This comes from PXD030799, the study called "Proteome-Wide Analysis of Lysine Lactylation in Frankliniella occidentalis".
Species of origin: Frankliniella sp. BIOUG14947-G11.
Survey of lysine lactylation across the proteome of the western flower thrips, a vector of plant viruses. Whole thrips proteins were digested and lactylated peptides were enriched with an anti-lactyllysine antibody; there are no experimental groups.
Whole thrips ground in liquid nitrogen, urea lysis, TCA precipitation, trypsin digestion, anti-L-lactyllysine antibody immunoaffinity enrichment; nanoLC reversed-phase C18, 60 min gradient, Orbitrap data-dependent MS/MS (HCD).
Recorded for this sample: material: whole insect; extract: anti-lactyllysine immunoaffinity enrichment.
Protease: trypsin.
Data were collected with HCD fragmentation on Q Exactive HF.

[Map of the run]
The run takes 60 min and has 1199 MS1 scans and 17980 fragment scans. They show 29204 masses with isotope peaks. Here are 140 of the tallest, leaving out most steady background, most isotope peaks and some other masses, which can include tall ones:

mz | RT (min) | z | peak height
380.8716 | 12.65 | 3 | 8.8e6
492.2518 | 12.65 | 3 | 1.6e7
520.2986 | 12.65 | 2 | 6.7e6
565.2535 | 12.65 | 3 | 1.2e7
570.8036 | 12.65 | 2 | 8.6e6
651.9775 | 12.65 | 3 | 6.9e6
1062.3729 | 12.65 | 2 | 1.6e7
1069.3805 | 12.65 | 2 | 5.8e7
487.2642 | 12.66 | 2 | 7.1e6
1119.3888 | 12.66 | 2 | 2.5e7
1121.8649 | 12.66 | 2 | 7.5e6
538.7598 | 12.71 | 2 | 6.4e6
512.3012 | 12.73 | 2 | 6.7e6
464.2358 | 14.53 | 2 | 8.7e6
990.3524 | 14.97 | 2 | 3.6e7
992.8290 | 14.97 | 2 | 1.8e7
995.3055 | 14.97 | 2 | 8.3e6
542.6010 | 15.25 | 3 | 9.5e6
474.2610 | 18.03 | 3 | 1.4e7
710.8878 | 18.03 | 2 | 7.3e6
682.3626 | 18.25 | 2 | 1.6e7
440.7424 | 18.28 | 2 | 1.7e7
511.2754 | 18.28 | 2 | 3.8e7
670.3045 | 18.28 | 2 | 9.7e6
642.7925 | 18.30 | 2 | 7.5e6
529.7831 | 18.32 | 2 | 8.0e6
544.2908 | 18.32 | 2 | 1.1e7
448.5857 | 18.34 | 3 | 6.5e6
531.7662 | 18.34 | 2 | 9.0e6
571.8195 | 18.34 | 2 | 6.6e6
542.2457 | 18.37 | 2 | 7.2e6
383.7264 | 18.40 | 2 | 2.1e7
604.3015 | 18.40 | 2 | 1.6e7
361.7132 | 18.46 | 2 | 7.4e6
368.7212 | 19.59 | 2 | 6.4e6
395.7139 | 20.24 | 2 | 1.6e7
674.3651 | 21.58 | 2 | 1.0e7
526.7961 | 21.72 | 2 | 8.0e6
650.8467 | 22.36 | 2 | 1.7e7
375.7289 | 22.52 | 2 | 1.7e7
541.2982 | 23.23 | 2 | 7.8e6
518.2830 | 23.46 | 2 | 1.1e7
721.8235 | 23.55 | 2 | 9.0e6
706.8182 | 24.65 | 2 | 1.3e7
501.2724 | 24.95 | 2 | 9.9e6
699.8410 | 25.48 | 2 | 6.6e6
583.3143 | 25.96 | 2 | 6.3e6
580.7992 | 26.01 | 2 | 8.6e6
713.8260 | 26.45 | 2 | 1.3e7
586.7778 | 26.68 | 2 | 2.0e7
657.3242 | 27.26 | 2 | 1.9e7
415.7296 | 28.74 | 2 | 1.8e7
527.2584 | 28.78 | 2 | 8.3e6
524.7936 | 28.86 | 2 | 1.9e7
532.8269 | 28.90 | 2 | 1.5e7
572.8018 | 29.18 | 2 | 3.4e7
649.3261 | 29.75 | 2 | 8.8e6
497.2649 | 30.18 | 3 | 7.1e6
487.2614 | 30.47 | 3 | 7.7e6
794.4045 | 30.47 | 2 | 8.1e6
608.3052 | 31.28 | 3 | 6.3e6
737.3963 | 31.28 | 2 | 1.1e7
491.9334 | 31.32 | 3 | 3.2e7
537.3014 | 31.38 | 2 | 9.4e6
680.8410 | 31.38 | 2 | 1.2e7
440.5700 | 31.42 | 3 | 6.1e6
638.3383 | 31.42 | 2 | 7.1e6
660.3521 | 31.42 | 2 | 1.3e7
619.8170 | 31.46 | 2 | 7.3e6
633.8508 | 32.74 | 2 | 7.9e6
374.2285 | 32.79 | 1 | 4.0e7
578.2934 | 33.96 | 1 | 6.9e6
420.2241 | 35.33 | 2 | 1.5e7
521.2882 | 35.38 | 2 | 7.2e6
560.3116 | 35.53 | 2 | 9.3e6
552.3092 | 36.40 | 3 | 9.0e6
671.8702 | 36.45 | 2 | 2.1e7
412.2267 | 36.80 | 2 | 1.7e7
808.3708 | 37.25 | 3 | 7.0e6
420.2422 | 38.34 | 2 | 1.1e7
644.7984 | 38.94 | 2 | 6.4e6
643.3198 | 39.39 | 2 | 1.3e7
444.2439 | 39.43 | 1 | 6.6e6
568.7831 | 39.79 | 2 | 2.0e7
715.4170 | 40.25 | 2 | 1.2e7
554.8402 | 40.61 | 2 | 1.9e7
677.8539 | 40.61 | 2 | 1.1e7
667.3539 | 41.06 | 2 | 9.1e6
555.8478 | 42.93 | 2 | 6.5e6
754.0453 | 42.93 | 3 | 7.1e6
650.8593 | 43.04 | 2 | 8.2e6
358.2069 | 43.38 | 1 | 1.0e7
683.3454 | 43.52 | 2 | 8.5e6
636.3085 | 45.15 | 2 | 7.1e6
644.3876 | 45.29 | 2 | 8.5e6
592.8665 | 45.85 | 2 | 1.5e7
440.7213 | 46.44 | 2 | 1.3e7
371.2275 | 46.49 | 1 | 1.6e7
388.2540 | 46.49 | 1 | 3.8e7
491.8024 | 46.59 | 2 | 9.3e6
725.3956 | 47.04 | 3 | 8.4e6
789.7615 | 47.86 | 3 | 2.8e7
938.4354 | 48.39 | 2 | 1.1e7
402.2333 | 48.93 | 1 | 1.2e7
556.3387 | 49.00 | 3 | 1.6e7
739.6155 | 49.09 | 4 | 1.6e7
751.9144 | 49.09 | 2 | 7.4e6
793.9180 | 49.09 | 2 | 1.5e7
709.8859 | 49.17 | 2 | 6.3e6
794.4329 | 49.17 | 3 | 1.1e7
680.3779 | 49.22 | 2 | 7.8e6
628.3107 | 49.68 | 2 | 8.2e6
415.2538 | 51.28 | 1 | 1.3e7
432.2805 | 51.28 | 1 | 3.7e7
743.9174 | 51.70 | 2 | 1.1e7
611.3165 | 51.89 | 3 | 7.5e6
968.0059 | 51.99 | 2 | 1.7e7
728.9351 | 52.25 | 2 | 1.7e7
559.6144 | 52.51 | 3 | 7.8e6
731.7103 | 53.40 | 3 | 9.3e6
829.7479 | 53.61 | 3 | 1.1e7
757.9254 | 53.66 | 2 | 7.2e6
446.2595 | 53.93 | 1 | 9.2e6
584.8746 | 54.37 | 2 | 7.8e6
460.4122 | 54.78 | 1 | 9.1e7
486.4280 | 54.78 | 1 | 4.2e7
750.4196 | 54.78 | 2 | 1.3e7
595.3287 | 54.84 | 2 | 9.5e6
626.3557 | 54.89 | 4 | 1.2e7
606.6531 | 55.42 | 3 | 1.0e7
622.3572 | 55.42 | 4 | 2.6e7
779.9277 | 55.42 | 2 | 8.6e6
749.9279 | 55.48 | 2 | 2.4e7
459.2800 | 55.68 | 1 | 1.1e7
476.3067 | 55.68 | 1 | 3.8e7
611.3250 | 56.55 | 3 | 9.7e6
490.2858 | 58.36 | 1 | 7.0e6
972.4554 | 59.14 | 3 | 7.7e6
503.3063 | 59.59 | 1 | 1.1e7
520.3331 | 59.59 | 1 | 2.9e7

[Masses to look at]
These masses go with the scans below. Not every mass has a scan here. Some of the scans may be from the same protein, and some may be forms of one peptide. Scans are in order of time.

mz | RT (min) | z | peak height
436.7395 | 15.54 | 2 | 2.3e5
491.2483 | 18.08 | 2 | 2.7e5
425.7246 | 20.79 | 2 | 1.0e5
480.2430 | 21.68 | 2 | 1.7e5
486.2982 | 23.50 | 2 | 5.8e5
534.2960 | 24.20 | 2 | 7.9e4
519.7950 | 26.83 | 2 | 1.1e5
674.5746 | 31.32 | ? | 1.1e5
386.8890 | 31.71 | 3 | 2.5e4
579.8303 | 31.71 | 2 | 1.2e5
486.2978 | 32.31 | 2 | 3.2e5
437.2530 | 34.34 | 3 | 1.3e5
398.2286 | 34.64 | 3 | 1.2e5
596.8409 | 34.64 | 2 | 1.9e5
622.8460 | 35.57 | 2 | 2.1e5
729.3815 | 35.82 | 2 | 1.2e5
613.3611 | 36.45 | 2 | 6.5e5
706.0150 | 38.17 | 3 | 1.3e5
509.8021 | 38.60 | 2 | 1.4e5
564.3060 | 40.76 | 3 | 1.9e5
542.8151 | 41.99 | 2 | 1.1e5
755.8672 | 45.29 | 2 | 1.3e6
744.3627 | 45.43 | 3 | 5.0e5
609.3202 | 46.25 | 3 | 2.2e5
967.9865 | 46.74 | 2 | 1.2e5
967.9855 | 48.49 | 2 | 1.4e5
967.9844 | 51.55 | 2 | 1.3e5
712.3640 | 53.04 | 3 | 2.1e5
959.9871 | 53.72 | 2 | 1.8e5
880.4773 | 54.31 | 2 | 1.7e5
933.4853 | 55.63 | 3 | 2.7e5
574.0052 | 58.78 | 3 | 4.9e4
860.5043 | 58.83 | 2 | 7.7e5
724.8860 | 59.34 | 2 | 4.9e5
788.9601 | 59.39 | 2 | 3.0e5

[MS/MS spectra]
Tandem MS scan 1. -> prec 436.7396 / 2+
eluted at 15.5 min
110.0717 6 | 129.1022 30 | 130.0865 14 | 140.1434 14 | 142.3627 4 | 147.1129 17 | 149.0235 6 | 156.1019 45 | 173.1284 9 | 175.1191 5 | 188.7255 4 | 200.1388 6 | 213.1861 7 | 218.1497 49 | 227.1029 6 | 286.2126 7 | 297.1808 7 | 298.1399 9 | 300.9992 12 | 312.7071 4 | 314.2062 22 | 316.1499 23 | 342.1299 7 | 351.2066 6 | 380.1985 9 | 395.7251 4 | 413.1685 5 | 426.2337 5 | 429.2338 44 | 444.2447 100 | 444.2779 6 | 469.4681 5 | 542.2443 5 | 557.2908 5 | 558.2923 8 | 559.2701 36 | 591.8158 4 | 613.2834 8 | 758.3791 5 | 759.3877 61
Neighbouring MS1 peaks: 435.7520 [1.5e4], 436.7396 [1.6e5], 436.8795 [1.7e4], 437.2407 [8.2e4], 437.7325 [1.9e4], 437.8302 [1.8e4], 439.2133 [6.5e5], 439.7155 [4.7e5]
Matched peaks:
- y1-H2O, 129.1022
- y1-NH3, 130.0865
- y1, 147.1129
- y2-H2O, 200.1388
- y2, 218.1497
- internal PE, 227.1029
- a2, 286.2126
- b2-NH3, 297.1808
- internal PEA, 298.1399
- b2, 314.2062
- internal K[+72.0211]D, 316.1499
- internal DPE, 342.1299
- y6++, 380.1985
- internal DPEA, 413.1685
- y4-H2O, 426.2337
- b3, 429.2338
- y4, 444.2447
- y5-NH3, 542.2443
- y5, 559.2701
- y6, 759.3877
Sequence: IK[+72.0211]DPEAK [good, 90%]
From: Calreticulin (LOC113214535, A0A6J1TDB1, Frankliniella occidentalis)

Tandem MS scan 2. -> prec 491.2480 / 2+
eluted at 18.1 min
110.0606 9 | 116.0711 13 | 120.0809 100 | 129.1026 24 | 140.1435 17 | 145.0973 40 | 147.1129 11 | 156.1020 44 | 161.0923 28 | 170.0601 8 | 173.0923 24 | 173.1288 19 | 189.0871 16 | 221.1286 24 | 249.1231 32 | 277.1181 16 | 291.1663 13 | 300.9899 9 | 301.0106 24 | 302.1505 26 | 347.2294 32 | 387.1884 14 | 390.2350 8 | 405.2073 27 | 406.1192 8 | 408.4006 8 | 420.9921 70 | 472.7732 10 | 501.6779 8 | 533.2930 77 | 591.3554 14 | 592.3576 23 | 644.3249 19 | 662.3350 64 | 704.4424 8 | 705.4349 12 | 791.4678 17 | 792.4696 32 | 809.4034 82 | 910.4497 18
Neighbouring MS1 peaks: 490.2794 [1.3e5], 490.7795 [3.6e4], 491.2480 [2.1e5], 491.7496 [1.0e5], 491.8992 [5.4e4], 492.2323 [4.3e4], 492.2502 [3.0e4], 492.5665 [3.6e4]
Matched peaks:
- Imm-F, 120.0809
- y1-H2O, 129.1026
- a2, 145.0973
- y1, 147.1129
- b2, 173.0923
- internal TF-CO, 221.1286
- internal TF, 249.1231
- internal FE, 277.1181
- b3-H2O, 302.1505
- y2, 347.2294
- internal GEK[+72.0211], 387.1884
- y6++, 405.2073
- y4, 533.2930
- y5-H2O, 644.3249
- y5, 662.3350
- y6, 809.4034
- y7, 910.4497
Sequence: ATFEGEK[+72.0211]K [good, 90%]
From: Calreticulin (LOC113214535, A0A6J1TDB1, Frankliniella occidentalis)

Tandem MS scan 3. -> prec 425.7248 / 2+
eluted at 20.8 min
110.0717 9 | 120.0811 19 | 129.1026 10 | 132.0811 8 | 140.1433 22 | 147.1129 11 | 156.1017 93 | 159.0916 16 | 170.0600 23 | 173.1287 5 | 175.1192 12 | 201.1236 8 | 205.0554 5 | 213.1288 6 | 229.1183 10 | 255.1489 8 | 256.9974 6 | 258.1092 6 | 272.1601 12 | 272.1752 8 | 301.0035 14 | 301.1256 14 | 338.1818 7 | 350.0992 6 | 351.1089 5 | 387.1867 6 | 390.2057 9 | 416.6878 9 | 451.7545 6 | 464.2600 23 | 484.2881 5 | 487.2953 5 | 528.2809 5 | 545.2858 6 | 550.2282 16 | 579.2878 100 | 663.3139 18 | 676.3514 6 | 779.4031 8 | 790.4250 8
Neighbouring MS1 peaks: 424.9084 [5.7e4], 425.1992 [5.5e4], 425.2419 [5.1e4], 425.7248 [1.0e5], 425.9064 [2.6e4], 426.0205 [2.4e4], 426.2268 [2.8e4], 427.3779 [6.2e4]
Matched peaks:
- Imm-F, 120.0811
- y1, 175.1192
- b2, 272.1601
- b3, 387.1867
- y6++, 390.2057
- y4, 464.2600
- y5, 579.2878
- y6, 779.4031
Sequence: AK[+72.0211]DFAAR [good, 90%]
From: Trans-1,2-dihydrobenzene-1,2-diol dehydrogenase (LOC113202165, A0A6J1RT20, Frankliniella occidentalis)

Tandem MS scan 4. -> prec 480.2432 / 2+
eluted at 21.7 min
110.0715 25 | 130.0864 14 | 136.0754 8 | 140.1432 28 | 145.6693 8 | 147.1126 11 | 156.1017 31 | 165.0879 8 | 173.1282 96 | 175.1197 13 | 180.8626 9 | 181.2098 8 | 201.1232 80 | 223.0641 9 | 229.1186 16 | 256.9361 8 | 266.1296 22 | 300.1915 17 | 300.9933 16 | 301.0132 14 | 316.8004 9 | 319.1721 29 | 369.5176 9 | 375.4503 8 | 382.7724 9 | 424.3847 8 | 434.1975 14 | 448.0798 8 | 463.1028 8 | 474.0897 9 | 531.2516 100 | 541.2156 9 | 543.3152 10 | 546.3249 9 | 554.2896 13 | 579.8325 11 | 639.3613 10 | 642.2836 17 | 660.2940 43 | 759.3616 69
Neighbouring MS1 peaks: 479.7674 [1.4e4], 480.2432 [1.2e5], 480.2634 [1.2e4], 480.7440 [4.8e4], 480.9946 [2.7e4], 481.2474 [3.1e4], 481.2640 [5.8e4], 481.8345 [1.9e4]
Matched peaks:
- a2, 173.1282
- y1, 175.1197
- b2, 201.1232
- internal VE, 229.1186
- y5++, 266.1296
- b3, 300.1915
- y3, 319.1721
- y4, 434.1975
- y5, 531.2516
- y6-H2O, 642.2836
- y6, 660.2940
- y7, 759.3616
Sequence: SLVEPDGSR [firm, 99%]
From: Cuticle protein (KUF71_015219, A0AAE1LP62, Frankliniella fusca)

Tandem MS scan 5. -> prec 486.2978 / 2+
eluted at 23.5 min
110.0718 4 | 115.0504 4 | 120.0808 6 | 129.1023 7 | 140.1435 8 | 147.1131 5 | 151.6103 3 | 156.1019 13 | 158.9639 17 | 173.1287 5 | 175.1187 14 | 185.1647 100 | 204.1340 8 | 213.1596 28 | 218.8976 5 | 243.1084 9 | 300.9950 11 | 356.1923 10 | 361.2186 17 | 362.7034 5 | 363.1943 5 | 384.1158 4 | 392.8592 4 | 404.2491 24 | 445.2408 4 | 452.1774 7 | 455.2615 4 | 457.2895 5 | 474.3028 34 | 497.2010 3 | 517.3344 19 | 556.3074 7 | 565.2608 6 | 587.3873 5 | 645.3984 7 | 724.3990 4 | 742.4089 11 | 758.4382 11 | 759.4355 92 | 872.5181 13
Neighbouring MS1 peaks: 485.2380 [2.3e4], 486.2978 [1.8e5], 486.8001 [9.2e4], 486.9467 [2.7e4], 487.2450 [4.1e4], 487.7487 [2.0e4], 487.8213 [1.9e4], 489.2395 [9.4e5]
Matched peaks:
- y1-H2O, 129.1023
- y1, 147.1131
- a2, 185.1647
- y2, 204.1340
- b2, 213.1596
- internal NQ, 243.1084
- internal INQ, 356.1923
- y3, 404.2491
- b4, 455.2615
- y4, 517.3344
- internal NQLK[+72.0211], 556.3074
- y5, 645.3984
- y6-NH3, 742.4089
- y6, 759.4355
- y7, 872.5181
Sequence: VINQLK[+72.0211]GK [good, 90%]
From: Large ribosomal subunit protein P2 (LOC113213871, A0A6J1T7K4, Frankliniella occidentalis)

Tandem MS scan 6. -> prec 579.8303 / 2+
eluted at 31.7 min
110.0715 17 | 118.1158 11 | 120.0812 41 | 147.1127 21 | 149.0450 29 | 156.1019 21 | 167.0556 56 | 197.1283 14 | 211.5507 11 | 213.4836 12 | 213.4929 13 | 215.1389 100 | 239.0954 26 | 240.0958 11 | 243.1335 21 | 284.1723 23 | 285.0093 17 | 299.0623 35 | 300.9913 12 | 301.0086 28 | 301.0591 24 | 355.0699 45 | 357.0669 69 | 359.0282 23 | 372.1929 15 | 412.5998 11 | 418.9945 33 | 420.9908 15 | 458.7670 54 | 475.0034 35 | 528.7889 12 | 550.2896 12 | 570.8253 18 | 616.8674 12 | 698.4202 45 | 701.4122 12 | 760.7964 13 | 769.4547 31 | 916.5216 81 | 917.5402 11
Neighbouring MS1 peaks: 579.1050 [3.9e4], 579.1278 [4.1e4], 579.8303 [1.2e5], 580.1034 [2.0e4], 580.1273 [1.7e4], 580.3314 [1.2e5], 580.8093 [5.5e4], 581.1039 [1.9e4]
Matched peaks:
- Imm-H, 110.0715
- Imm-F, 120.0812
- y1, 147.1127
- a2, 215.1389
- b2, 243.1335
- y2, 284.1723
- b3-H2O, 372.1929
- y7++, 458.7670
- parent-H2O++, 570.8253
- y5, 698.4202
- y6, 769.4547
- y7, 916.5216
Sequence: EIFATK[+72.0211]LHK [good, 90%]
From: Sister chromatid cohesion protein PDS5 homolog B (LOC113208698, A0A6J1SLH7, Frankliniella occidentalis)

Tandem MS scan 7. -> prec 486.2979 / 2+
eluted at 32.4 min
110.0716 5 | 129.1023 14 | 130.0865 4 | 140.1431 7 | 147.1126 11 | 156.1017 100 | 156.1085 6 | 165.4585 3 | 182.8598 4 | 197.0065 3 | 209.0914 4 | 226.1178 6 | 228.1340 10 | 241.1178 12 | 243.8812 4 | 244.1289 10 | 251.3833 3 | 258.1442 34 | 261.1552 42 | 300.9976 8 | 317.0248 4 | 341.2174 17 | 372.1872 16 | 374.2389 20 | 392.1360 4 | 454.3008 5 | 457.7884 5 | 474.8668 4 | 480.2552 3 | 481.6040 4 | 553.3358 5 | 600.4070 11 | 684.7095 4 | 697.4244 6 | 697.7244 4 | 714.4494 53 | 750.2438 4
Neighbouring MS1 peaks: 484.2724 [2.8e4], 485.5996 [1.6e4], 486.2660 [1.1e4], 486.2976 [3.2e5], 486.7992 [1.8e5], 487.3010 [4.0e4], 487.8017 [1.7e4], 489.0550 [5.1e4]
Matched peaks:
- y1-H2O, 129.1023
- y1-NH3, 130.0865
- y1, 147.1126
- internal NL, 228.1340
- b2-NH3, 241.1178
- y2-NH3, 244.1289
- b2, 258.1442
- y2, 261.1552
- internal NLL, 341.2174
- b3, 372.1872
- y3, 374.2389
- internal NLLI, 454.3008
- y7++, 457.7884
- y5, 600.4070
- y6-NH3, 697.4244
- y6, 714.4494
Sequence: GK[+72.0211]NLLINK [good, 90%]
From: Calreticulin (LOC113214535, A0A6J1TDB1, Frankliniella occidentalis)

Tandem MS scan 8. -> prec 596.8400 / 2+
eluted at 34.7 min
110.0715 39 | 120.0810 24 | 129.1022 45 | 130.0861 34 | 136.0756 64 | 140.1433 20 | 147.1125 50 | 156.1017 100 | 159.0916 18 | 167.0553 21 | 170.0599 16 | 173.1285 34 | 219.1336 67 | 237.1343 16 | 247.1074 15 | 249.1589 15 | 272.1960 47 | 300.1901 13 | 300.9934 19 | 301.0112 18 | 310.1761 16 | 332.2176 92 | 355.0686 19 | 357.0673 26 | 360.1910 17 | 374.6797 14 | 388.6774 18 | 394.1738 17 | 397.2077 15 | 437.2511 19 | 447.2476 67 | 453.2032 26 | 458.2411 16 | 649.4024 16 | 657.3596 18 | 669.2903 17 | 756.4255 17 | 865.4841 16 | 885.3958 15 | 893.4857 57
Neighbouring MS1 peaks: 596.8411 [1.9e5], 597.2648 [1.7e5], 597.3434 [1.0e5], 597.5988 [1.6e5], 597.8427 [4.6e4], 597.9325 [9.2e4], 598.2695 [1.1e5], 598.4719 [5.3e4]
Matched peaks:
- Imm-H, 110.0715
- Imm-F, 120.0810
- y1-H2O, 129.1022
- y1-NH3, 130.0861
- Imm-Y, 136.0756
- y1, 147.1125
- a1, 173.1285
- internal VH, 237.1343
- a2, 272.1960
- b2, 300.1901
- y2, 310.1761
- y3, 397.2077
- b3, 437.2511
- y7++, 447.2476
- b5, 649.4024
- y5, 657.3596
- y6, 756.4255
- b7-H2O, 865.4841
- y7, 893.4857
Sequence: K[+72.0211]VHVIFSYK [good, 90%]
From: Calreticulin (LOC113214535, A0A6J1TDB1, Frankliniella occidentalis)

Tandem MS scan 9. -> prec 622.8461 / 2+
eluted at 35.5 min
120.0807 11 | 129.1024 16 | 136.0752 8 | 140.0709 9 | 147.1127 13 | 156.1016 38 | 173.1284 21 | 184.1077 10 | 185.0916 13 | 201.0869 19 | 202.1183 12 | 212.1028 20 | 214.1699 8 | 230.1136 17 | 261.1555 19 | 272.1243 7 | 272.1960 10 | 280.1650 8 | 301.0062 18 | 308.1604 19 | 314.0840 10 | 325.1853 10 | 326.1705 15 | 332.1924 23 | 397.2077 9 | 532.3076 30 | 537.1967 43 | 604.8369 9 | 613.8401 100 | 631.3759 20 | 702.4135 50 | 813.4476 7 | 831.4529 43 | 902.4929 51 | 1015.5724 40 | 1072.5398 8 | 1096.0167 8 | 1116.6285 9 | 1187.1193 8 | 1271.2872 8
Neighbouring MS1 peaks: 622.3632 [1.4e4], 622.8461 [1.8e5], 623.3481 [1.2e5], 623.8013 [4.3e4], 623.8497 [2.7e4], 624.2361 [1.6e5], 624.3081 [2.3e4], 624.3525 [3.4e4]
Matched peaks:
- y1-H2O, 129.1024
- y1, 147.1127
- internal AE, 201.0869
- a2, 202.1183
- b2-H2O, 212.1028
- b2, 230.1136
- y3, 261.1555
- internal AEA, 272.1243
- b3-H2O, 325.1853
- b3-NH3, 326.1705
- y4, 332.1924
- b4-NH3, 397.2077
- y5, 532.3076
- parent-H2O++, 613.8401
- y6, 631.3759
- y7, 702.4135
- y8-H2O, 813.4476
- y8, 831.4529
- y9, 902.4929
- y10, 1015.5724
- y11, 1116.6285
Sequence: QTLAEAVK[+72.0211]AGGK [good, 90%]
From: aldehyde dehydrogenase (NAD(+)) (LOC113204404, A0A6J1S810, Frankliniella occidentalis)

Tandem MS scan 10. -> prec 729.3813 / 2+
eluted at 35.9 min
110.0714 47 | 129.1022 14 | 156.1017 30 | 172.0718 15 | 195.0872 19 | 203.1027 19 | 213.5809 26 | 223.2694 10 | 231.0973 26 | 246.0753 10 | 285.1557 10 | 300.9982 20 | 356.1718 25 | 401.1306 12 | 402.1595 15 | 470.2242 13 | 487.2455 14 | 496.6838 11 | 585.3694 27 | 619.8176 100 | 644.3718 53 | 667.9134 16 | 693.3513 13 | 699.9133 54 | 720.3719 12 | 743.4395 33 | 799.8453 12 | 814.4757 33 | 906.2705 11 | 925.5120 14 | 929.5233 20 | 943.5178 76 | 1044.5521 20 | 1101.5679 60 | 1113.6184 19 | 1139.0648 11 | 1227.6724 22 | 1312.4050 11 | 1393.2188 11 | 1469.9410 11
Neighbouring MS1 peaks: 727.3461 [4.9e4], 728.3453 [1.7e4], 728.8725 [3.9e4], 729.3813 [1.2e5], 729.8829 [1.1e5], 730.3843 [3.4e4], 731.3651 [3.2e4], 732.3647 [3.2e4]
Matched peaks:
- y1-H2O, 129.1022
- a2, 203.1027
- b2, 231.0973
- internal NGI, 285.1557
- b4, 402.1595
- y6, 644.3718
- parent-H2O++, 720.3719
- y7, 743.4395
- y8, 814.4757
- y9-H2O, 925.5120
- y9, 943.5178
- y11, 1113.6184
- y12, 1227.6724
Sequence: TENGIEAVGQAQLK [firm, 99%]
From: Larval cuticle protein 65Ag1-like (LOC113202897, A0A6J1RXR5, Frankliniella occidentalis)

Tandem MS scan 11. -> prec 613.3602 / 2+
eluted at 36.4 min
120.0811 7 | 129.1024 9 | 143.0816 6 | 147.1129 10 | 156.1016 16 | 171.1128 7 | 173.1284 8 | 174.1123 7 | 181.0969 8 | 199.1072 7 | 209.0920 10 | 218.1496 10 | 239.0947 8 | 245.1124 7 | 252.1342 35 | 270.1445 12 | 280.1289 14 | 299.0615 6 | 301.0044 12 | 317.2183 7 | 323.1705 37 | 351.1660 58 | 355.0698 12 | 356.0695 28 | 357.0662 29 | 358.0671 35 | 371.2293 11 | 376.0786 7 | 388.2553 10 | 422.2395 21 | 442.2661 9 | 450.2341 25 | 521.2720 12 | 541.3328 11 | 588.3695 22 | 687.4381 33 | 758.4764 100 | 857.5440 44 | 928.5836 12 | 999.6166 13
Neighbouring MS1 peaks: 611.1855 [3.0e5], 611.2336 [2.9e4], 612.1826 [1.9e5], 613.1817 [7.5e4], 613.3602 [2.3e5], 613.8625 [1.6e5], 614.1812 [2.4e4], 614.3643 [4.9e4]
Matched peaks:
- y1-H2O, 129.1024
- internal AA, 143.0816
- y1, 147.1129
- internal AV, 171.1128
- a2, 199.1072
- b2-H2O, 209.0920
- y2, 218.1496
- a3, 270.1445
- b3-H2O, 280.1289
- y3, 317.2183
- b4-H2O, 351.1660
- y4-NH3, 371.2293
- y4, 388.2553
- internal AVK[+72.0211]A, 442.2661
- b5-H2O, 450.2341
- b6-H2O, 521.2720
- y5, 588.3695
- y6, 687.4381
- y7, 758.4764
- y8, 857.5440
- y9, 928.5836
- y10, 999.6166
Sequence: EPAAVAVK[+72.0211]AVAK [good, 90%]
From: a variant or close relative of Cuticle protein (KUF71_015219, A0AAE1LP62, Frankliniella fusca)

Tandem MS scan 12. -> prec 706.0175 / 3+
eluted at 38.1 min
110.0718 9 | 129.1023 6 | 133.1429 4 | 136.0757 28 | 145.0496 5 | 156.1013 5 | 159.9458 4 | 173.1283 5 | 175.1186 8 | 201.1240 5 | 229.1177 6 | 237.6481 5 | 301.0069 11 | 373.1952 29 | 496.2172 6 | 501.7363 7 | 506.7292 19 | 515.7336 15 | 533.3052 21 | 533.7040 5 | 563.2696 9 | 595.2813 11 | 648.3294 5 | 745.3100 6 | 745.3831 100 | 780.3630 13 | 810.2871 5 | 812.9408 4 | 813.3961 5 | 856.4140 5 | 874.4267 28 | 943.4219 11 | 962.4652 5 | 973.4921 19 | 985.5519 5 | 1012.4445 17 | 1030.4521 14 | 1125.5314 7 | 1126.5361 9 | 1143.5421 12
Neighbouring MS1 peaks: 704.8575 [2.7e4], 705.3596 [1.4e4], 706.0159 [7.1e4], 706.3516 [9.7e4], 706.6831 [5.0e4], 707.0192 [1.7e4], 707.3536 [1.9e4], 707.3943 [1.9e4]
Matched peaks:
- Imm-H, 110.0718
- Imm-Y, 136.0757
- internal SL-CO, 173.1283
- y1, 175.1186
- internal SL, 201.1240
- internal VE, 229.1177
- y6++, 373.1952
- b5, 496.2172
- b10-H2O++, 506.7292
- b10++, 515.7336
- y4, 533.3052
- b11-H2O++, 563.2696
- b6, 595.2813
- y5, 648.3294
- y6, 745.3831
- b8, 780.3630
- y7-H2O, 856.4140
- y7, 874.4267
- b9, 943.4219
- b18-H2O++, 962.4652
- y8, 973.4921
- b10-H2O, 1012.4445
- b10, 1030.4521
- b11-H2O, 1125.5314
- b11-H2O 13C, 1126.5361
- b11, 1143.5421
Sequence: SGDHVVGQYSLVEPDGTK[+72.0211]R [good, 90%]
From: Cuticle protein-like (LOC113202381, A0A9C6U241, Frankliniella occidentalis)

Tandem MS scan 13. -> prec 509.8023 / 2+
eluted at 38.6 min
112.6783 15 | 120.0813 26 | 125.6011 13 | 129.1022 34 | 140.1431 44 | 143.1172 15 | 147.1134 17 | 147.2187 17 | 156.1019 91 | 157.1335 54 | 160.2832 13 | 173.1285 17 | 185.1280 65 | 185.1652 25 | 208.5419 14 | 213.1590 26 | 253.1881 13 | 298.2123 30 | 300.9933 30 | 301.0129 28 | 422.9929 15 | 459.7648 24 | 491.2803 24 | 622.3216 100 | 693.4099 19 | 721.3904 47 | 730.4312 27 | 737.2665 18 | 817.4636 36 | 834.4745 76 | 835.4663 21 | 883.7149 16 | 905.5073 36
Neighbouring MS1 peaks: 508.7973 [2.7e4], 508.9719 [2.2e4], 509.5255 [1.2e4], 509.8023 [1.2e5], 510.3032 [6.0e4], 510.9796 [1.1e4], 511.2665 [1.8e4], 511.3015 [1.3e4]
Matched peaks:
- y1-H2O, 129.1022
- y1, 147.1134
- a2, 157.1335
- b2, 185.1280
- internal LV-CO, 185.1652
- internal LV, 213.1590
- b3, 298.2123
- y4, 491.2803
- y5, 622.3216
- y6, 721.3904
- y7, 834.4745
- y8, 905.5073
Sequence: LALVMK[+72.0211]SGK [good, 90%]
From: Large ribosomal subunit protein eL30 (LOC113216773, A0A6J1TFW8, Frankliniella occidentalis)

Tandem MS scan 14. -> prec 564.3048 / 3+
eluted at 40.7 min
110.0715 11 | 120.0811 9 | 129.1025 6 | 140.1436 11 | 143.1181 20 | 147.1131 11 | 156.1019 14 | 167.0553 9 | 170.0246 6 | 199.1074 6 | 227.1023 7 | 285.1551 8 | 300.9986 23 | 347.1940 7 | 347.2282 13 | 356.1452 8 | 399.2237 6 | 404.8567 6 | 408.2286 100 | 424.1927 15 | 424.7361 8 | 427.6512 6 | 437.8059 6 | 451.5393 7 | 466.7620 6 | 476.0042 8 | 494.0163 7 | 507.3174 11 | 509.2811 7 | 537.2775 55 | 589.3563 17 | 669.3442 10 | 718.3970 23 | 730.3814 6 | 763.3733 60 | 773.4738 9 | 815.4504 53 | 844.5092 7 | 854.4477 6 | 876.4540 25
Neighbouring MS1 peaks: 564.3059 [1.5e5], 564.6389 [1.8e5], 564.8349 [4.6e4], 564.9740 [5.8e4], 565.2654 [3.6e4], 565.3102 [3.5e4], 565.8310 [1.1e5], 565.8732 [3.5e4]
Matched peaks:
- Imm-H, 110.0715
- y1-H2O, 129.1025
- y1, 147.1131
- internal PE-CO, 199.1074
- internal PE, 227.1023
- y2, 347.2282
- internal PEE, 356.1452
- y6-H2O++, 399.2237
- y6++, 408.2286
- b5, 424.1927
- a6, 509.2811
- b6, 537.2775
- y4, 589.3563
- internal PEEIK[+72.0211], 669.3442
- y5, 718.3970
- b8, 763.3733
- y6, 815.4504
- b9, 876.4540
Sequence: ASGAHIPEIPEEIK[+72.0211]K [good, 85%]; else none of these [speculative, 15%]
From: Larval cuticle protein 65Ag1-like (LOC113202897, A0A6J1RXR5, Frankliniella occidentalis)

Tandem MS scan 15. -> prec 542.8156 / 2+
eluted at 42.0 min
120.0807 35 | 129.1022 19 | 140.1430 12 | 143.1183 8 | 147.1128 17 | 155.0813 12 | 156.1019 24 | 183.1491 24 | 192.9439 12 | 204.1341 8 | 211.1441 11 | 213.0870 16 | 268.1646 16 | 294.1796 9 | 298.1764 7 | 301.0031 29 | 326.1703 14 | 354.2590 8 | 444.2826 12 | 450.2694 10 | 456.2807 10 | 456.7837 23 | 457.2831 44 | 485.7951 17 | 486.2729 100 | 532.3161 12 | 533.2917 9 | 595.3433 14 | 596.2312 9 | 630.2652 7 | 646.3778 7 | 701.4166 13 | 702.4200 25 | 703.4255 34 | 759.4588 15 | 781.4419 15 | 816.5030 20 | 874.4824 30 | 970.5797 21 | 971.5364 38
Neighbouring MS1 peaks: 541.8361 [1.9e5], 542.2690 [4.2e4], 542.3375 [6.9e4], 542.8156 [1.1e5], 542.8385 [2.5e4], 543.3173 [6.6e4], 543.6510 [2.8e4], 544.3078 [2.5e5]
Matched peaks:
- y1-H2O, 129.1022
- y1, 147.1128
- a2, 183.1491
- y2, 204.1341
- b2, 211.1441
- a3, 298.1764
- b3, 326.1703
- y8++, 486.2729
- y4, 533.2917
- y5, 646.3778
- y6, 759.4588
- y7, 874.4824
- y8, 971.5364
Sequence: IPDLIK[+72.0211]EGK [good, 90%]
From: Large ribosomal subunit protein P2 (LOC113213871, A0A6J1T7K4, Frankliniella occidentalis)

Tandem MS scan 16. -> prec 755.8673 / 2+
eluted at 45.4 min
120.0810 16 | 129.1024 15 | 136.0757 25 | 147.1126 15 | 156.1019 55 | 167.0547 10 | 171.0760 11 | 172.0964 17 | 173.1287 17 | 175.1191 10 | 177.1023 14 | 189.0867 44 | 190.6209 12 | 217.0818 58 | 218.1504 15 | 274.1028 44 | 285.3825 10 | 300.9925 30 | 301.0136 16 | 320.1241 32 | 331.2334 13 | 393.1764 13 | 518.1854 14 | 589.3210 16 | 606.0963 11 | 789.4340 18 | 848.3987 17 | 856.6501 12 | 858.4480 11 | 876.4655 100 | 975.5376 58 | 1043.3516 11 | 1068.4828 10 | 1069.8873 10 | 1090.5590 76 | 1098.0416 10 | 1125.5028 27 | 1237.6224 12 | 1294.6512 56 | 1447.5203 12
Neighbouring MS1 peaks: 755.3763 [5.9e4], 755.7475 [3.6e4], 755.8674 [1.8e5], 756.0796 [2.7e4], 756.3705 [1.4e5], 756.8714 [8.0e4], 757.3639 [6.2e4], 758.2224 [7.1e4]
Matched peaks:
- Imm-F, 120.0810
- y1-H2O, 129.1024
- y1, 147.1126
- a2, 189.0867
- b2, 217.0818
- y2, 218.1504
- b3, 274.1028
- internal GFD, 320.1241
- y3, 331.2334
- b5-H2O, 518.1854
- y5, 589.3210
- y6, 789.4340
- y7-H2O, 858.4480
- y7, 876.4655
- y8, 975.5376
- y9, 1090.5590
- y10, 1237.6224
- y11, 1294.6512
Sequence: SEGFDVSK[+72.0211]EELAK [good, 90%]
From: Profilin (LOC113204741, A0A6J1SAS9, Frankliniella occidentalis)

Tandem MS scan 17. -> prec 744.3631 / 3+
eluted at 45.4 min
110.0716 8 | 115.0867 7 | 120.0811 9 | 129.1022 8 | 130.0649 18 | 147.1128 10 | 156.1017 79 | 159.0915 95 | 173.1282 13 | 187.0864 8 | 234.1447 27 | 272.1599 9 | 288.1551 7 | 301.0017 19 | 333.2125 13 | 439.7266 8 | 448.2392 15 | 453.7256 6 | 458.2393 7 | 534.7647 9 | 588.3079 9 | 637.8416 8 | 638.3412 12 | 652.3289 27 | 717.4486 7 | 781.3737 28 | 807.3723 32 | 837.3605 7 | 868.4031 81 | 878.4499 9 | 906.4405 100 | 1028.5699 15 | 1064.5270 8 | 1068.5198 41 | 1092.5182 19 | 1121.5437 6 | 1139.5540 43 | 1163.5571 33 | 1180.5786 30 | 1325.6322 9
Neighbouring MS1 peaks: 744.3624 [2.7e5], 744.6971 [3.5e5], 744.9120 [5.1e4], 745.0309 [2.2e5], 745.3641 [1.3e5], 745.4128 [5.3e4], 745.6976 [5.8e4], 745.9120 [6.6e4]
Matched peaks:
- Imm-H, 110.0716
- a2, 115.0867
- Imm-F, 120.0811
- y1-H2O, 129.1022
- y1, 147.1128
- Imm-W, 159.0915
- y2, 234.1447
- internal AK[+72.0211], 272.1599
- internal K[+72.0211]S, 288.1551
- y3, 333.2125
- y4, 448.2392
- b10++, 453.7256
- internal WAK[+72.0211], 458.2393
- y9++, 534.7647
- y6, 652.3289
- y7, 781.3737
- b9, 807.3723
- y8, 868.4031
- a10, 878.4499
- b10, 906.4405
- a11, 1064.5270
- y9, 1068.5198
- b11, 1092.5182
- y10-H2O, 1121.5437
- y10, 1139.5540
- b12, 1163.5571
- y11, 1325.6322
Sequence: AAIAGHDGNVWAK[+72.0211]SEGFDVSK [good, 90%]
From: Profilin (LOC113204741, A0A6J1SAS9, Frankliniella occidentalis)

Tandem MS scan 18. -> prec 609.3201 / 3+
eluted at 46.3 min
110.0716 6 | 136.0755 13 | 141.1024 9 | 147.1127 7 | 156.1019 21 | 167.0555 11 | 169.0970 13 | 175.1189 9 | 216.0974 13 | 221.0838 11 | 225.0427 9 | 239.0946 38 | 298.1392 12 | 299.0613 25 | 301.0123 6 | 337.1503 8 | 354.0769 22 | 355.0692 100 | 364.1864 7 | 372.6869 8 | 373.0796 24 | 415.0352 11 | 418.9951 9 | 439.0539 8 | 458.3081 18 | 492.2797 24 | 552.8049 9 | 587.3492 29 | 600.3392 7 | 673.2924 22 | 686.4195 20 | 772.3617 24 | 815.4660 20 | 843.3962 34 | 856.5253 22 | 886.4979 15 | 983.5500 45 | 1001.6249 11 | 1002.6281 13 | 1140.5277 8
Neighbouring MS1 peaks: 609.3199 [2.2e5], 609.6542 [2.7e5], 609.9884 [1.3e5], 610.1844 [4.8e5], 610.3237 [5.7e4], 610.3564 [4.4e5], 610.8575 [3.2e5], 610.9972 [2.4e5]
Matched peaks:
- Imm-H, 110.0716
- Imm-Y, 136.0755
- internal AP-CO, 141.1024
- internal AP, 169.0970
- y1, 175.1189
- internal PAE, 298.1392
- b5++, 337.1503
- y4, 458.3081
- y9++, 492.2797
- y5, 587.3492
- b5, 673.2924
- y6, 686.4195
- b6, 772.3617
- y7, 815.4660
- b7, 843.3962
- y8, 886.4979
- y9, 983.5500
- b10, 1140.5277
Sequence: YHGDK[+72.0211]VAPAEVEAVLR [good, 90%]
From: Luciferin 4-monooxygenase-like (LOC113215983, A0A6J1TDT9, Frankliniella occidentalis)

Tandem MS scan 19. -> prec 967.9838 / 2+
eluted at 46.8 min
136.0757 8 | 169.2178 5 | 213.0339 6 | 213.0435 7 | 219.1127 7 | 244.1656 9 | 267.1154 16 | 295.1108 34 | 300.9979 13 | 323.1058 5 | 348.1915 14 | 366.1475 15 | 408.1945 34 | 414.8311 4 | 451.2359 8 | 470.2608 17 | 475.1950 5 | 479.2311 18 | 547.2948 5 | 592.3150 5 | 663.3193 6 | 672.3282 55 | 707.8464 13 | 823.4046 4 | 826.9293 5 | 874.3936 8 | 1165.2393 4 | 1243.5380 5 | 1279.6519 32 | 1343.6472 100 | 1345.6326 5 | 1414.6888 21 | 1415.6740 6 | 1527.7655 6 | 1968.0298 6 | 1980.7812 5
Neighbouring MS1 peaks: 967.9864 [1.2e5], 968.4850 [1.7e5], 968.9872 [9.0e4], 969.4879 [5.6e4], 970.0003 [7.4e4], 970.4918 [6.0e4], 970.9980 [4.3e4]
Matched peaks:
- Imm-Y, 136.0757
- y2, 244.1656
- a2, 267.1154
- b2, 295.1108
- b3, 408.1945
- y4, 470.2608
- b5, 592.3150
- y11-H2O++, 663.3193
- y11++, 672.3282
- y12++, 707.8464
- y11-CH4SO, 1279.6519
- y11, 1343.6472
- y12, 1414.6888
- y13, 1527.7655
Sequence: YMILAPATM[+15.9949]QK[+72.0211]EPEPK [speculative, 35%]; else none of these [fair, 65%]
From: Myosin heavy chain, muscle isoform X9 (LOC113201709, A0A9C6XQG6, Frankliniella occidentalis), if the peptide is right

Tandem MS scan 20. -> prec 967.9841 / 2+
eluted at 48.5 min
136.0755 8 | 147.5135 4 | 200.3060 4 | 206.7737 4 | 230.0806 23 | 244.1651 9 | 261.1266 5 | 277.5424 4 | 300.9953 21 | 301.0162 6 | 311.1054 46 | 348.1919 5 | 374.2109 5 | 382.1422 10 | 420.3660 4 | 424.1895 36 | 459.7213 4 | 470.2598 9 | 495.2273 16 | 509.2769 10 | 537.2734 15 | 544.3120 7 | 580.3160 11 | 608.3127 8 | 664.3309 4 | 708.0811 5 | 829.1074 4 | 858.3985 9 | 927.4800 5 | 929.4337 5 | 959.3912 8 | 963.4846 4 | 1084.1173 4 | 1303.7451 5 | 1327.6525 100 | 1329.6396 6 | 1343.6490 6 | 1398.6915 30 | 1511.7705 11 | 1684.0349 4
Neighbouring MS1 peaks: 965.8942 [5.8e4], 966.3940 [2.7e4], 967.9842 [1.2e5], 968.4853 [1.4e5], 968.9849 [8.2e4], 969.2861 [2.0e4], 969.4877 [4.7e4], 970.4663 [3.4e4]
Matched peaks:
- Imm-Y, 136.0755
- y2, 244.1651
- internal M[+15.9949]I, 261.1266
- b2, 311.1054
- internal M[+15.9949]IL, 374.2109
- b3, 424.1895
- y4, 470.2598
- a4, 509.2769
- b4, 537.2734
- b5-CH4SO, 544.3120
- a5, 580.3160
- b5, 608.3127
- y11++, 664.3309
- y7, 927.4800
- y11, 1327.6525
- y12, 1398.6915
- y13, 1511.7705
Sequence: YM[+15.9949]ILAPATMQK[+72.0211]EPEPK [tentative, 40%]; else none of these [tentative, 60%]
From: Myosin heavy chain, muscle isoform X9 (LOC113201709, A0A9C6XQG6, Frankliniella occidentalis), if the peptide is right

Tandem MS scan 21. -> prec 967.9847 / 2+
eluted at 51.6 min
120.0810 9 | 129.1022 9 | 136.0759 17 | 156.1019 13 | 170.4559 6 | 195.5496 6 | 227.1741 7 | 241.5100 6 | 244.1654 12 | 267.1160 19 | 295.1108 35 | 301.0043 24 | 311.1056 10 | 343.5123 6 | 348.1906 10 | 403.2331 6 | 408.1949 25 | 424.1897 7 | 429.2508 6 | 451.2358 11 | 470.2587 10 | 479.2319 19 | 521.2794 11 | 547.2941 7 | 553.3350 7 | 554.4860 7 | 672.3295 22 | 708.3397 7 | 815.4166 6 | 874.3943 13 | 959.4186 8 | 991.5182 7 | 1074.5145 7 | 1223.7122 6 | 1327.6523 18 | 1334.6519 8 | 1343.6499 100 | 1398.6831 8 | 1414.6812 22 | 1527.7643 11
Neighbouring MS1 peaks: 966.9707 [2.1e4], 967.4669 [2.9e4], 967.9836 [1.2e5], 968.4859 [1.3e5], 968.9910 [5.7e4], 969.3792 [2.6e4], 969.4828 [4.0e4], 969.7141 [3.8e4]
Matched peaks:
- y1-H2O, 129.1022
- Imm-Y, 136.0759
- internal IL, 227.1741
- y2, 244.1654
- a2, 267.1160
- b2, 295.1108
- b3, 408.1949
- internal MILA, 429.2508
- y4, 470.2587
- b4, 521.2794
- y11++, 672.3295
- y8, 1074.5145
- y11, 1343.6499
- y12, 1414.6812
- y13, 1527.7643
Sequence: YMILAPATM[+15.9949]QK[+72.0211]EPEPK [tentative, 40%]; else none of these [tentative, 60%]
From: Myosin heavy chain, muscle isoform X9 (LOC113201709, A0A9C6XQG6, Frankliniella occidentalis), if the peptide is right

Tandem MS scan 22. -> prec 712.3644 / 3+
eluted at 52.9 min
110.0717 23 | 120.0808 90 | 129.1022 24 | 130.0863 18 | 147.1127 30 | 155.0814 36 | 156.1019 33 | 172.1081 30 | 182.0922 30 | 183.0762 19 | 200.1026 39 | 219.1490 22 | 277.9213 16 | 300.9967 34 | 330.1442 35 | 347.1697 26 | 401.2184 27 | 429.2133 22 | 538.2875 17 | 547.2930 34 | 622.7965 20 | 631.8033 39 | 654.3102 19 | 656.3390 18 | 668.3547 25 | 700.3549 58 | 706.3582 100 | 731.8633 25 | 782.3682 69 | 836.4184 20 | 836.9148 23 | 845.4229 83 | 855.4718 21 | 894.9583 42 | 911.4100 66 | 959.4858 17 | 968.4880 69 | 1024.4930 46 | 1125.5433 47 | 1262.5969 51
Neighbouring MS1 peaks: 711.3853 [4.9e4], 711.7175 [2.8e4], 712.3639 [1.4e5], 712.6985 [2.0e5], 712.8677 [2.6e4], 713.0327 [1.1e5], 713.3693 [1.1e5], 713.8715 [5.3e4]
Matched peaks:
- Imm-H, 110.0717
- Imm-F, 120.0808
- y1-H2O, 129.1022
- y1-NH3, 130.0863
- y1, 147.1127
- a2, 172.1081
- b2-H2O, 182.0922
- b2-NH3, 183.0762
- b2, 200.1026
- b3-NH3, 330.1442
- b3, 347.1697
- b4-NH3, 429.2133
- b9-H2O++, 547.2930
- y12-H2O++, 622.7965
- y12++, 631.8033
- y6, 654.3102
- b6-NH3, 656.3390
- b11-H2O++, 668.3547
- parent-H2O+++, 706.3582
- y13++, 731.8633
- y8, 782.3682
- y15-H2O++, 836.4184
- y15-NH3++, 836.9148
- y15++, 845.4229
- b7-H2O, 855.4718
- y16++, 894.9583
- y9, 911.4100
- y17-H2O++, 959.4858
- y17++, 968.4880
- y10, 1024.4930
- y11, 1125.5433
- y12, 1262.5969
Sequence: QAFVNLK[+72.0211]HTLEAGGSSFEK [good, 90%]
From: RutC family protein UK114 (LOC113203636, A0A6J1S629, Frankliniella occidentalis)

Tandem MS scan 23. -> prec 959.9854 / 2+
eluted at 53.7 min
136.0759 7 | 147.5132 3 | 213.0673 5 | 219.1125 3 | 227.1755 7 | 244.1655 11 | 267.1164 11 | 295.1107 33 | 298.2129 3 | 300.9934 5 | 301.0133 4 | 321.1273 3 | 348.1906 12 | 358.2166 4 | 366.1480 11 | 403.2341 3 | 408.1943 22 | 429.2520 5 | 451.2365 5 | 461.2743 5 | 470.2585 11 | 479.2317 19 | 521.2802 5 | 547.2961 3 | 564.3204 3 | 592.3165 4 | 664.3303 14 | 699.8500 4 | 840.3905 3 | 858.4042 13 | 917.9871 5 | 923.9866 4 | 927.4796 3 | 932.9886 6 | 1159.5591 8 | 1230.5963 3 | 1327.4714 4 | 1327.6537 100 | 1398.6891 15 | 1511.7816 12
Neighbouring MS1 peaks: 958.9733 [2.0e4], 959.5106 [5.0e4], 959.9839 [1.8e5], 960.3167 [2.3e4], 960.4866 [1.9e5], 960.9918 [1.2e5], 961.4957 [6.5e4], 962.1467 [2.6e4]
Matched peaks:
- Imm-Y, 136.0759
- internal IL, 227.1755
- y2, 244.1655
- a2, 267.1164
- b2, 295.1107
- internal ILA, 298.2129
- internal MIL, 358.2166
- b3, 408.1943
- internal MILA, 429.2520
- y4, 470.2585
- b4, 521.2802
- a5, 564.3204
- b5, 592.3165
- y11++, 664.3303
- y12++, 699.8500
- y7, 927.4796
- y9, 1159.5591
- y10, 1230.5963
- y11, 1327.6537
- y12, 1398.6891
- y13, 1511.7816
Sequence: YMILAPATMQK[+72.0211]EPEPK [good, 85%]; else none of these [speculative, 15%]
From: Myosin heavy chain, muscle isoform X9 (LOC113201709, A0A9C6XQG6, Frankliniella occidentalis)

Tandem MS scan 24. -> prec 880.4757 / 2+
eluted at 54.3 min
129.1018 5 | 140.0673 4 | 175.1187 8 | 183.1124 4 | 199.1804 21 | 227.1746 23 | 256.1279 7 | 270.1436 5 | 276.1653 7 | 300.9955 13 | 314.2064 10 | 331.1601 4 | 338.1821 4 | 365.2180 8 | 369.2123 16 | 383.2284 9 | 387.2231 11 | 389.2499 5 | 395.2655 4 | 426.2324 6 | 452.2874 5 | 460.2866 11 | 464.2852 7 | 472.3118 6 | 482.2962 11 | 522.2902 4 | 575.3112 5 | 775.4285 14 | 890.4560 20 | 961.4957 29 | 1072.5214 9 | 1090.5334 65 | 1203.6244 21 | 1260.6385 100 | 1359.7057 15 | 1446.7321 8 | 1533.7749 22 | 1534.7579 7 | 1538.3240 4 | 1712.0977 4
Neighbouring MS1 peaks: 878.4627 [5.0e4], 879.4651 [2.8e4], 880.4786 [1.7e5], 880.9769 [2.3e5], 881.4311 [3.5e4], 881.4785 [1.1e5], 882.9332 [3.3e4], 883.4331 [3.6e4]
Matched peaks:
- y1, 175.1187
- a2, 199.1804
- b2, 227.1746
- y2, 276.1653
- b3, 314.2064
- internal SSVG, 331.1601
- b4-H2O, 383.2284
- internal LSSV, 387.2231
- y3, 389.2499
- y4, 460.2866
- b5-H2O, 482.2962
- y5, 575.3112
- y6, 775.4285
- y7, 890.4560
- y8, 961.4957
- y9-H2O, 1072.5214
- y9, 1090.5334
- y10, 1203.6244
- y11, 1260.6385
- y12, 1359.7057
- y13, 1446.7321
- y14, 1533.7749
Sequence: ILSSVGIEADK[+72.0211]DALTR [good, 90%]
From: Large ribosomal subunit protein P2 (LOC113213871, A0A6J1T7K4, Frankliniella occidentalis)

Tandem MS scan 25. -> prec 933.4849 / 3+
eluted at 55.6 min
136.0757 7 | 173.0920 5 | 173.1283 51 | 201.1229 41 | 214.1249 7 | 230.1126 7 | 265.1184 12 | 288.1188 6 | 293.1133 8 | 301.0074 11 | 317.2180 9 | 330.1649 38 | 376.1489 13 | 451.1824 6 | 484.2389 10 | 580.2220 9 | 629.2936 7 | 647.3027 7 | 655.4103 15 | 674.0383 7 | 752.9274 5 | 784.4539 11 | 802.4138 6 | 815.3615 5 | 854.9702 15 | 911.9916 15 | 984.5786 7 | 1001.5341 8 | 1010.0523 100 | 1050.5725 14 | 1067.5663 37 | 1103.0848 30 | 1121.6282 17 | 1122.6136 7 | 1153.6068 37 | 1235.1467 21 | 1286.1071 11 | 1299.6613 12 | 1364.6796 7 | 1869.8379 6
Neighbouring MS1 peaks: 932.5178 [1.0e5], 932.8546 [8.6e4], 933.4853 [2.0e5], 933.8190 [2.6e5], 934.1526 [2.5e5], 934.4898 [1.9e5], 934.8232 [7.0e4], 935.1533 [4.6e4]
Matched peaks:
- Imm-Y, 136.0757
- internal TA, 173.0920
- a2, 173.1283
- b2, 201.1229
- internal YT, 265.1184
- internal TAD, 288.1188
- internal EY, 293.1133
- y3, 317.2180
- b3, 330.1649
- internal YTAD, 451.1824
- b6-H2O, 647.3027
- y7, 655.4103
- y14++, 752.9274
- y8, 784.4539
- y16++, 854.9702
- y17++, 911.9916
- y9, 984.5786
- y19-NH3++, 1001.5341
- y19++, 1010.0523
- y20++, 1067.5663
- y21++, 1103.0848
- y10, 1121.6282
- y22++, 1153.6068
- y23++, 1235.1467
- y24++, 1299.6613
Sequence: TVEYTADPVNGFNAVVHK[+72.0211]EPAAVAVK [good, 90%]
From: a variant or close relative of Cuticle protein (KUF71_015219, A0AAE1LP62, Frankliniella fusca)

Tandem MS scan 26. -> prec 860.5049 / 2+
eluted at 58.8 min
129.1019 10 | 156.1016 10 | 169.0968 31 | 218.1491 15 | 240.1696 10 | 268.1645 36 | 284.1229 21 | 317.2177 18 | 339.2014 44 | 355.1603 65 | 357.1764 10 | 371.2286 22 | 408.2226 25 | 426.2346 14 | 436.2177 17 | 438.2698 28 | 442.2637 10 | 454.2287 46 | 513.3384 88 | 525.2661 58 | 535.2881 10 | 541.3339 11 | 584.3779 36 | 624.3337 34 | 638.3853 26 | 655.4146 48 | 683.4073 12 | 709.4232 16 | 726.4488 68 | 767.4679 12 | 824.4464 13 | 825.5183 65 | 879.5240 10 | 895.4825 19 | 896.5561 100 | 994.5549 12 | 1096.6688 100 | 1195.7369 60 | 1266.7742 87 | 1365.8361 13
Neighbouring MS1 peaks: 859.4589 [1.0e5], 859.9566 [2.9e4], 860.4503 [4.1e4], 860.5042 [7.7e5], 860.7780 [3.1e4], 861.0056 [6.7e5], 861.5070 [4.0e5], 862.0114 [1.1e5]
Matched peaks:
- y1-H2O, 129.1019
- internal AP, 169.0968
- y2, 218.1491
- internal PAV, 268.1645
- b3, 284.1229
- y3, 317.2177
- internal APAV, 339.2014
- b4, 355.1603
- internal AVK[+72.0211], 371.2286
- a5, 426.2346
- b5-H2O, 436.2177
- internal PAVAV, 438.2698
- internal AVK[+72.0211]A, 442.2637
- b5, 454.2287
- y5, 513.3384
- b6, 525.2661
- y6, 584.3779
- b7, 624.3337
- y7-NH3, 638.3853
- y7, 655.4146
- y8-NH3, 709.4232
- y8, 726.4488
- y16++, 767.4679
- b8, 824.4464
- y9, 825.5183
- y10-NH3, 879.5240
- b9, 895.4825
- y10, 896.5561
- b10, 994.5549
- y11, 1096.6688
- y12, 1195.7369
- y13, 1266.7742
- y14, 1365.8361
Sequence: DAPAVAVK[+72.0211]AVAAAPVVAK [good, 90%]
From: Cuticle protein (KUF71_015219, A0AAE1LP62, Frankliniella fusca)

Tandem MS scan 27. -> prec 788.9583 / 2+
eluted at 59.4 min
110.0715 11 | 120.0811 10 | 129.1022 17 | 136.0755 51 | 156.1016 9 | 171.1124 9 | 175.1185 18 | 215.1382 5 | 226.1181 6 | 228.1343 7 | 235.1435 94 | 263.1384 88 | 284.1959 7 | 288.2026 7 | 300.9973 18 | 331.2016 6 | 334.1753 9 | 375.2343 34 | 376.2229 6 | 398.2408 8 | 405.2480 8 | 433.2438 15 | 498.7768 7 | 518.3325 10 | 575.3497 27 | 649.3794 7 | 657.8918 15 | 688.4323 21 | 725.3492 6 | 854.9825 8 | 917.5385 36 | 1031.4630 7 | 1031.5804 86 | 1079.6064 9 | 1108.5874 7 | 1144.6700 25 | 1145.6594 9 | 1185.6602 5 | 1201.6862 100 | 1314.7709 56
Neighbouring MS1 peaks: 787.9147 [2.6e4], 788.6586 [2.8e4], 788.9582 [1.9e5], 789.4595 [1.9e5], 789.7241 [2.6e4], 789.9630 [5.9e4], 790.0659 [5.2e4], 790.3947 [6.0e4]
Matched peaks:
- Imm-Y, 136.0755
- internal LG, 171.1124
- y1, 175.1185
- internal TL, 215.1382
- internal LN, 228.1343
- a2, 235.1435
- b2, 263.1384
- internal LGL, 284.1959
- y2, 288.2026
- y3, 375.2343
- b3, 376.2229
- internal LGLN, 398.2408
- a4, 405.2480
- b4, 433.2438
- y4, 575.3497
- y11-NH3++, 649.3794
- y11++, 657.8918
- y5, 688.4323
- y7, 917.5385
- y8, 1031.5804
- y9, 1144.6700
- y10, 1201.6862
- y11, 1314.7709
Sequence: YVLGLNQTLK[+72.0211]SLR [good, 90%]
From: Large ribosomal subunit protein eL30 (LOC113216773, A0A6J1TFW8, Frankliniella occidentalis)

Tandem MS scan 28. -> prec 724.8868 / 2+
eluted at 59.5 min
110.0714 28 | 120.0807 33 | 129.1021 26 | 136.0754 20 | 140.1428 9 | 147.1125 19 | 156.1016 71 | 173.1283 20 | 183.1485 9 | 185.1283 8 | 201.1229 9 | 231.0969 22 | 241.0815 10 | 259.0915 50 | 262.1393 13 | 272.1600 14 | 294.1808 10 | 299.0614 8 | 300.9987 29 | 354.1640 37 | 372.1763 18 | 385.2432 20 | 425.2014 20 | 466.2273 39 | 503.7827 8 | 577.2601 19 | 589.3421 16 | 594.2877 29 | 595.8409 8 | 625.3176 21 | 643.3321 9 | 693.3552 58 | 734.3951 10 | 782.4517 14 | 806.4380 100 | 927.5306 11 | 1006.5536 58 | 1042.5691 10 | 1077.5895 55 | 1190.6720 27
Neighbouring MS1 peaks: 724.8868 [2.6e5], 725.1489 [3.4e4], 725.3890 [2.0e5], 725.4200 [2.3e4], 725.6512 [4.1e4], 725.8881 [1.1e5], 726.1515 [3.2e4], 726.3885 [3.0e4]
Matched peaks:
- Imm-F, 120.0807
- y1-H2O, 129.1021
- y1, 147.1125
- internal LA, 185.1283
- a2, 231.0969
- b2-H2O, 241.0815
- b2, 259.0915
- y2, 262.1393
- internal AK[+72.0211], 272.1600
- b3-H2O, 354.1640
- b3, 372.1763
- internal LAK[+72.0211], 385.2432
- b4-H2O, 425.2014
- y4, 466.2273
- y8++, 503.7827
- y5-NH3, 577.2601
- y5, 594.2877
- y10++, 595.8409
- b5-H2O, 625.3176
- b5, 643.3321
- y6, 693.3552
- y7, 806.4380
- y8, 1006.5536
- y9, 1077.5895
- y10, 1190.6720
Sequence: EELAK[+72.0211]LVQGFDK [good, 90%]
From: Profilin (LOC113204741, A0A6J1SAS9, Frankliniella occidentalis)

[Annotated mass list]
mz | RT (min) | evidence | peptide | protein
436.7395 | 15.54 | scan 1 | IK[+72.0211]DPEAK | Calreticulin (A0A6J1TDB1)
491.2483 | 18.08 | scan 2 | ATFEGEK[+72.0211]K | Calreticulin (A0A6J1TDB1)
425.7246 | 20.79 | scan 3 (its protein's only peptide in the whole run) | AK[+72.0211]DFAAR | Trans-1,2-dihydrobenzene-1,2-diol dehydrogenase (A0A6J1RT20) (rests on one peptide)
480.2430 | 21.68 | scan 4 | SLVEPDGSR | Cuticle protein (A0AAE1LP62)
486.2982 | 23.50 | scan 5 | VINQLK[+72.0211]GK | Large ribosomal subunit protein P2 (A0A6J1T7K4)
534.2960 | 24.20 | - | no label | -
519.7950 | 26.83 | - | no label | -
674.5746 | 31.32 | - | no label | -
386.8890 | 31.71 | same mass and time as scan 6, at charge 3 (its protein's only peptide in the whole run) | EIFATK[+72.0211]LHK | Sister chromatid cohesion protein PDS5 homolog B (A0A6J1SLH7) (rests on one peptide)
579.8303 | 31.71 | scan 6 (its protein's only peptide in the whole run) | EIFATK[+72.0211]LHK | Sister chromatid cohesion protein PDS5 homolog B (A0A6J1SLH7) (rests on one peptide)
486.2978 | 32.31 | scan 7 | GK[+72.0211]NLLINK | Calreticulin (A0A6J1TDB1)
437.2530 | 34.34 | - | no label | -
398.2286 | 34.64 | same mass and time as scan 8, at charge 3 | K[+72.0211]VHVIFSYK | Calreticulin (A0A6J1TDB1)
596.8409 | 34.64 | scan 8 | K[+72.0211]VHVIFSYK | Calreticulin (A0A6J1TDB1)
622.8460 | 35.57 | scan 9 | QTLAEAVK[+72.0211]AGGK | aldehyde dehydrogenase (NAD(+)) (A0A6J1S810)
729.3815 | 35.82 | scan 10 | TENGIEAVGQAQLK | Larval cuticle protein 65Ag1-like (A0A6J1RXR5)
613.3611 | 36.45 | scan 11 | EPAAVAVK[+72.0211]AVAK | a variant or close relative of Cuticle protein (A0AAE1LP62)
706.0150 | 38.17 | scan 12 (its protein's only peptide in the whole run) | SGDHVVGQYSLVEPDGTK[+72.0211]R | Cuticle protein-like (A0A9C6U241) (rests on one peptide)
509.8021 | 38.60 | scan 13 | LALVMK[+72.0211]SGK | Large ribosomal subunit protein eL30 (A0A6J1TFW8)
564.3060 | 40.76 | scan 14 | ASGAHIPEIPEEIK[+72.0211]K | Larval cuticle protein 65Ag1-like (A0A6J1RXR5)
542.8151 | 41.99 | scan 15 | IPDLIK[+72.0211]EGK | Large ribosomal subunit protein P2 (A0A6J1T7K4)
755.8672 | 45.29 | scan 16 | SEGFDVSK[+72.0211]EELAK | Profilin (A0A6J1SAS9)
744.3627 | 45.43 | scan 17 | AAIAGHDGNVWAK[+72.0211]SEGFDVSK | Profilin (A0A6J1SAS9)
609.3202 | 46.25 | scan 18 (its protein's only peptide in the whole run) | YHGDK[+72.0211]VAPAEVEAVLR | Luciferin 4-monooxygenase-like (A0A6J1TDT9) (rests on one peptide)
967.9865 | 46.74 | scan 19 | YMILAPATM[+15.9949]QK[+72.0211]EPEPK (only a guess) | Myosin heavy chain, muscle isoform X9 (A0A9C6XQG6), if the peptide is right
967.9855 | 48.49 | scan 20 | YM[+15.9949]ILAPATMQK[+72.0211]EPEPK (only a guess) | Myosin heavy chain, muscle isoform X9 (A0A9C6XQG6), if the peptide is right
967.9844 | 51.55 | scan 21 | YMILAPATM[+15.9949]QK[+72.0211]EPEPK (only a guess) | Myosin heavy chain, muscle isoform X9 (A0A9C6XQG6), if the peptide is right
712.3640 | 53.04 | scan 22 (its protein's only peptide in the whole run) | QAFVNLK[+72.0211]HTLEAGGSSFEK | RutC family protein UK114 (A0A6J1S629) (rests on one peptide)
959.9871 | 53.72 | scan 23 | YMILAPATMQK[+72.0211]EPEPK | Myosin heavy chain, muscle isoform X9 (A0A9C6XQG6)
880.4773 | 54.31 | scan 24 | ILSSVGIEADK[+72.0211]DALTR | Large ribosomal subunit protein P2 (A0A6J1T7K4)
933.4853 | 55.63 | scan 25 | TVEYTADPVNGFNAVVHK[+72.0211]EPAAVAVK | a variant or close relative of Cuticle protein (A0AAE1LP62)
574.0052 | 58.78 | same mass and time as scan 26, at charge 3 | DAPAVAVK[+72.0211]AVAAAPVVAK | Cuticle protein (A0AAE1LP62)
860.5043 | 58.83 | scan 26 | DAPAVAVK[+72.0211]AVAAAPVVAK | Cuticle protein (A0AAE1LP62)
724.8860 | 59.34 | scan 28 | EELAK[+72.0211]LVQGFDK | Profilin (A0A6J1SAS9)
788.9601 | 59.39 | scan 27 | YVLGLNQTLK[+72.0211]SLR | Large ribosomal subunit protein eL30 (A0A6J1TFW8)

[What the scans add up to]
- Scans 1, 2, 7 and 8: 4 peptides of Calreticulin (LOC113214535, A0A6J1TDB1, Frankliniella occidentalis). These scans cover residues 142-158, 207-213 and 348-355 of its 407 residues.
- Scans 4, 11, 25 and 26: 4 peptides of Cuticle protein (KUF71_015219, A0AAE1LP62, Frankliniella fusca) or of its close relatives.
- Scans 5, 15 and 24: 3 peptides of Large ribosomal subunit protein P2 (LOC113213871, A0A6J1T7K4, Frankliniella occidentalis). These scans cover residues 26-49 and 51-59 of its 111 residues.
- Scans 10 and 14: 2 peptides of Larval cuticle protein 65Ag1-like (LOC113202897, A0A6J1RXR5, Frankliniella occidentalis). These scans cover residues 59-72 and 110-124 of its 163 residues.
- Scans 13 and 27: 2 peptides of Large ribosomal subunit protein eL30 (LOC113216773, A0A6J1TFW8, Frankliniella occidentalis). These scans cover residues 18-39 of its 115 residues.
- Scans 16, 17 and 28: 3 peptides of Profilin (LOC113204741, A0A6J1SAS9, Frankliniella occidentalis). These scans cover residues 20-52 of its 126 residues.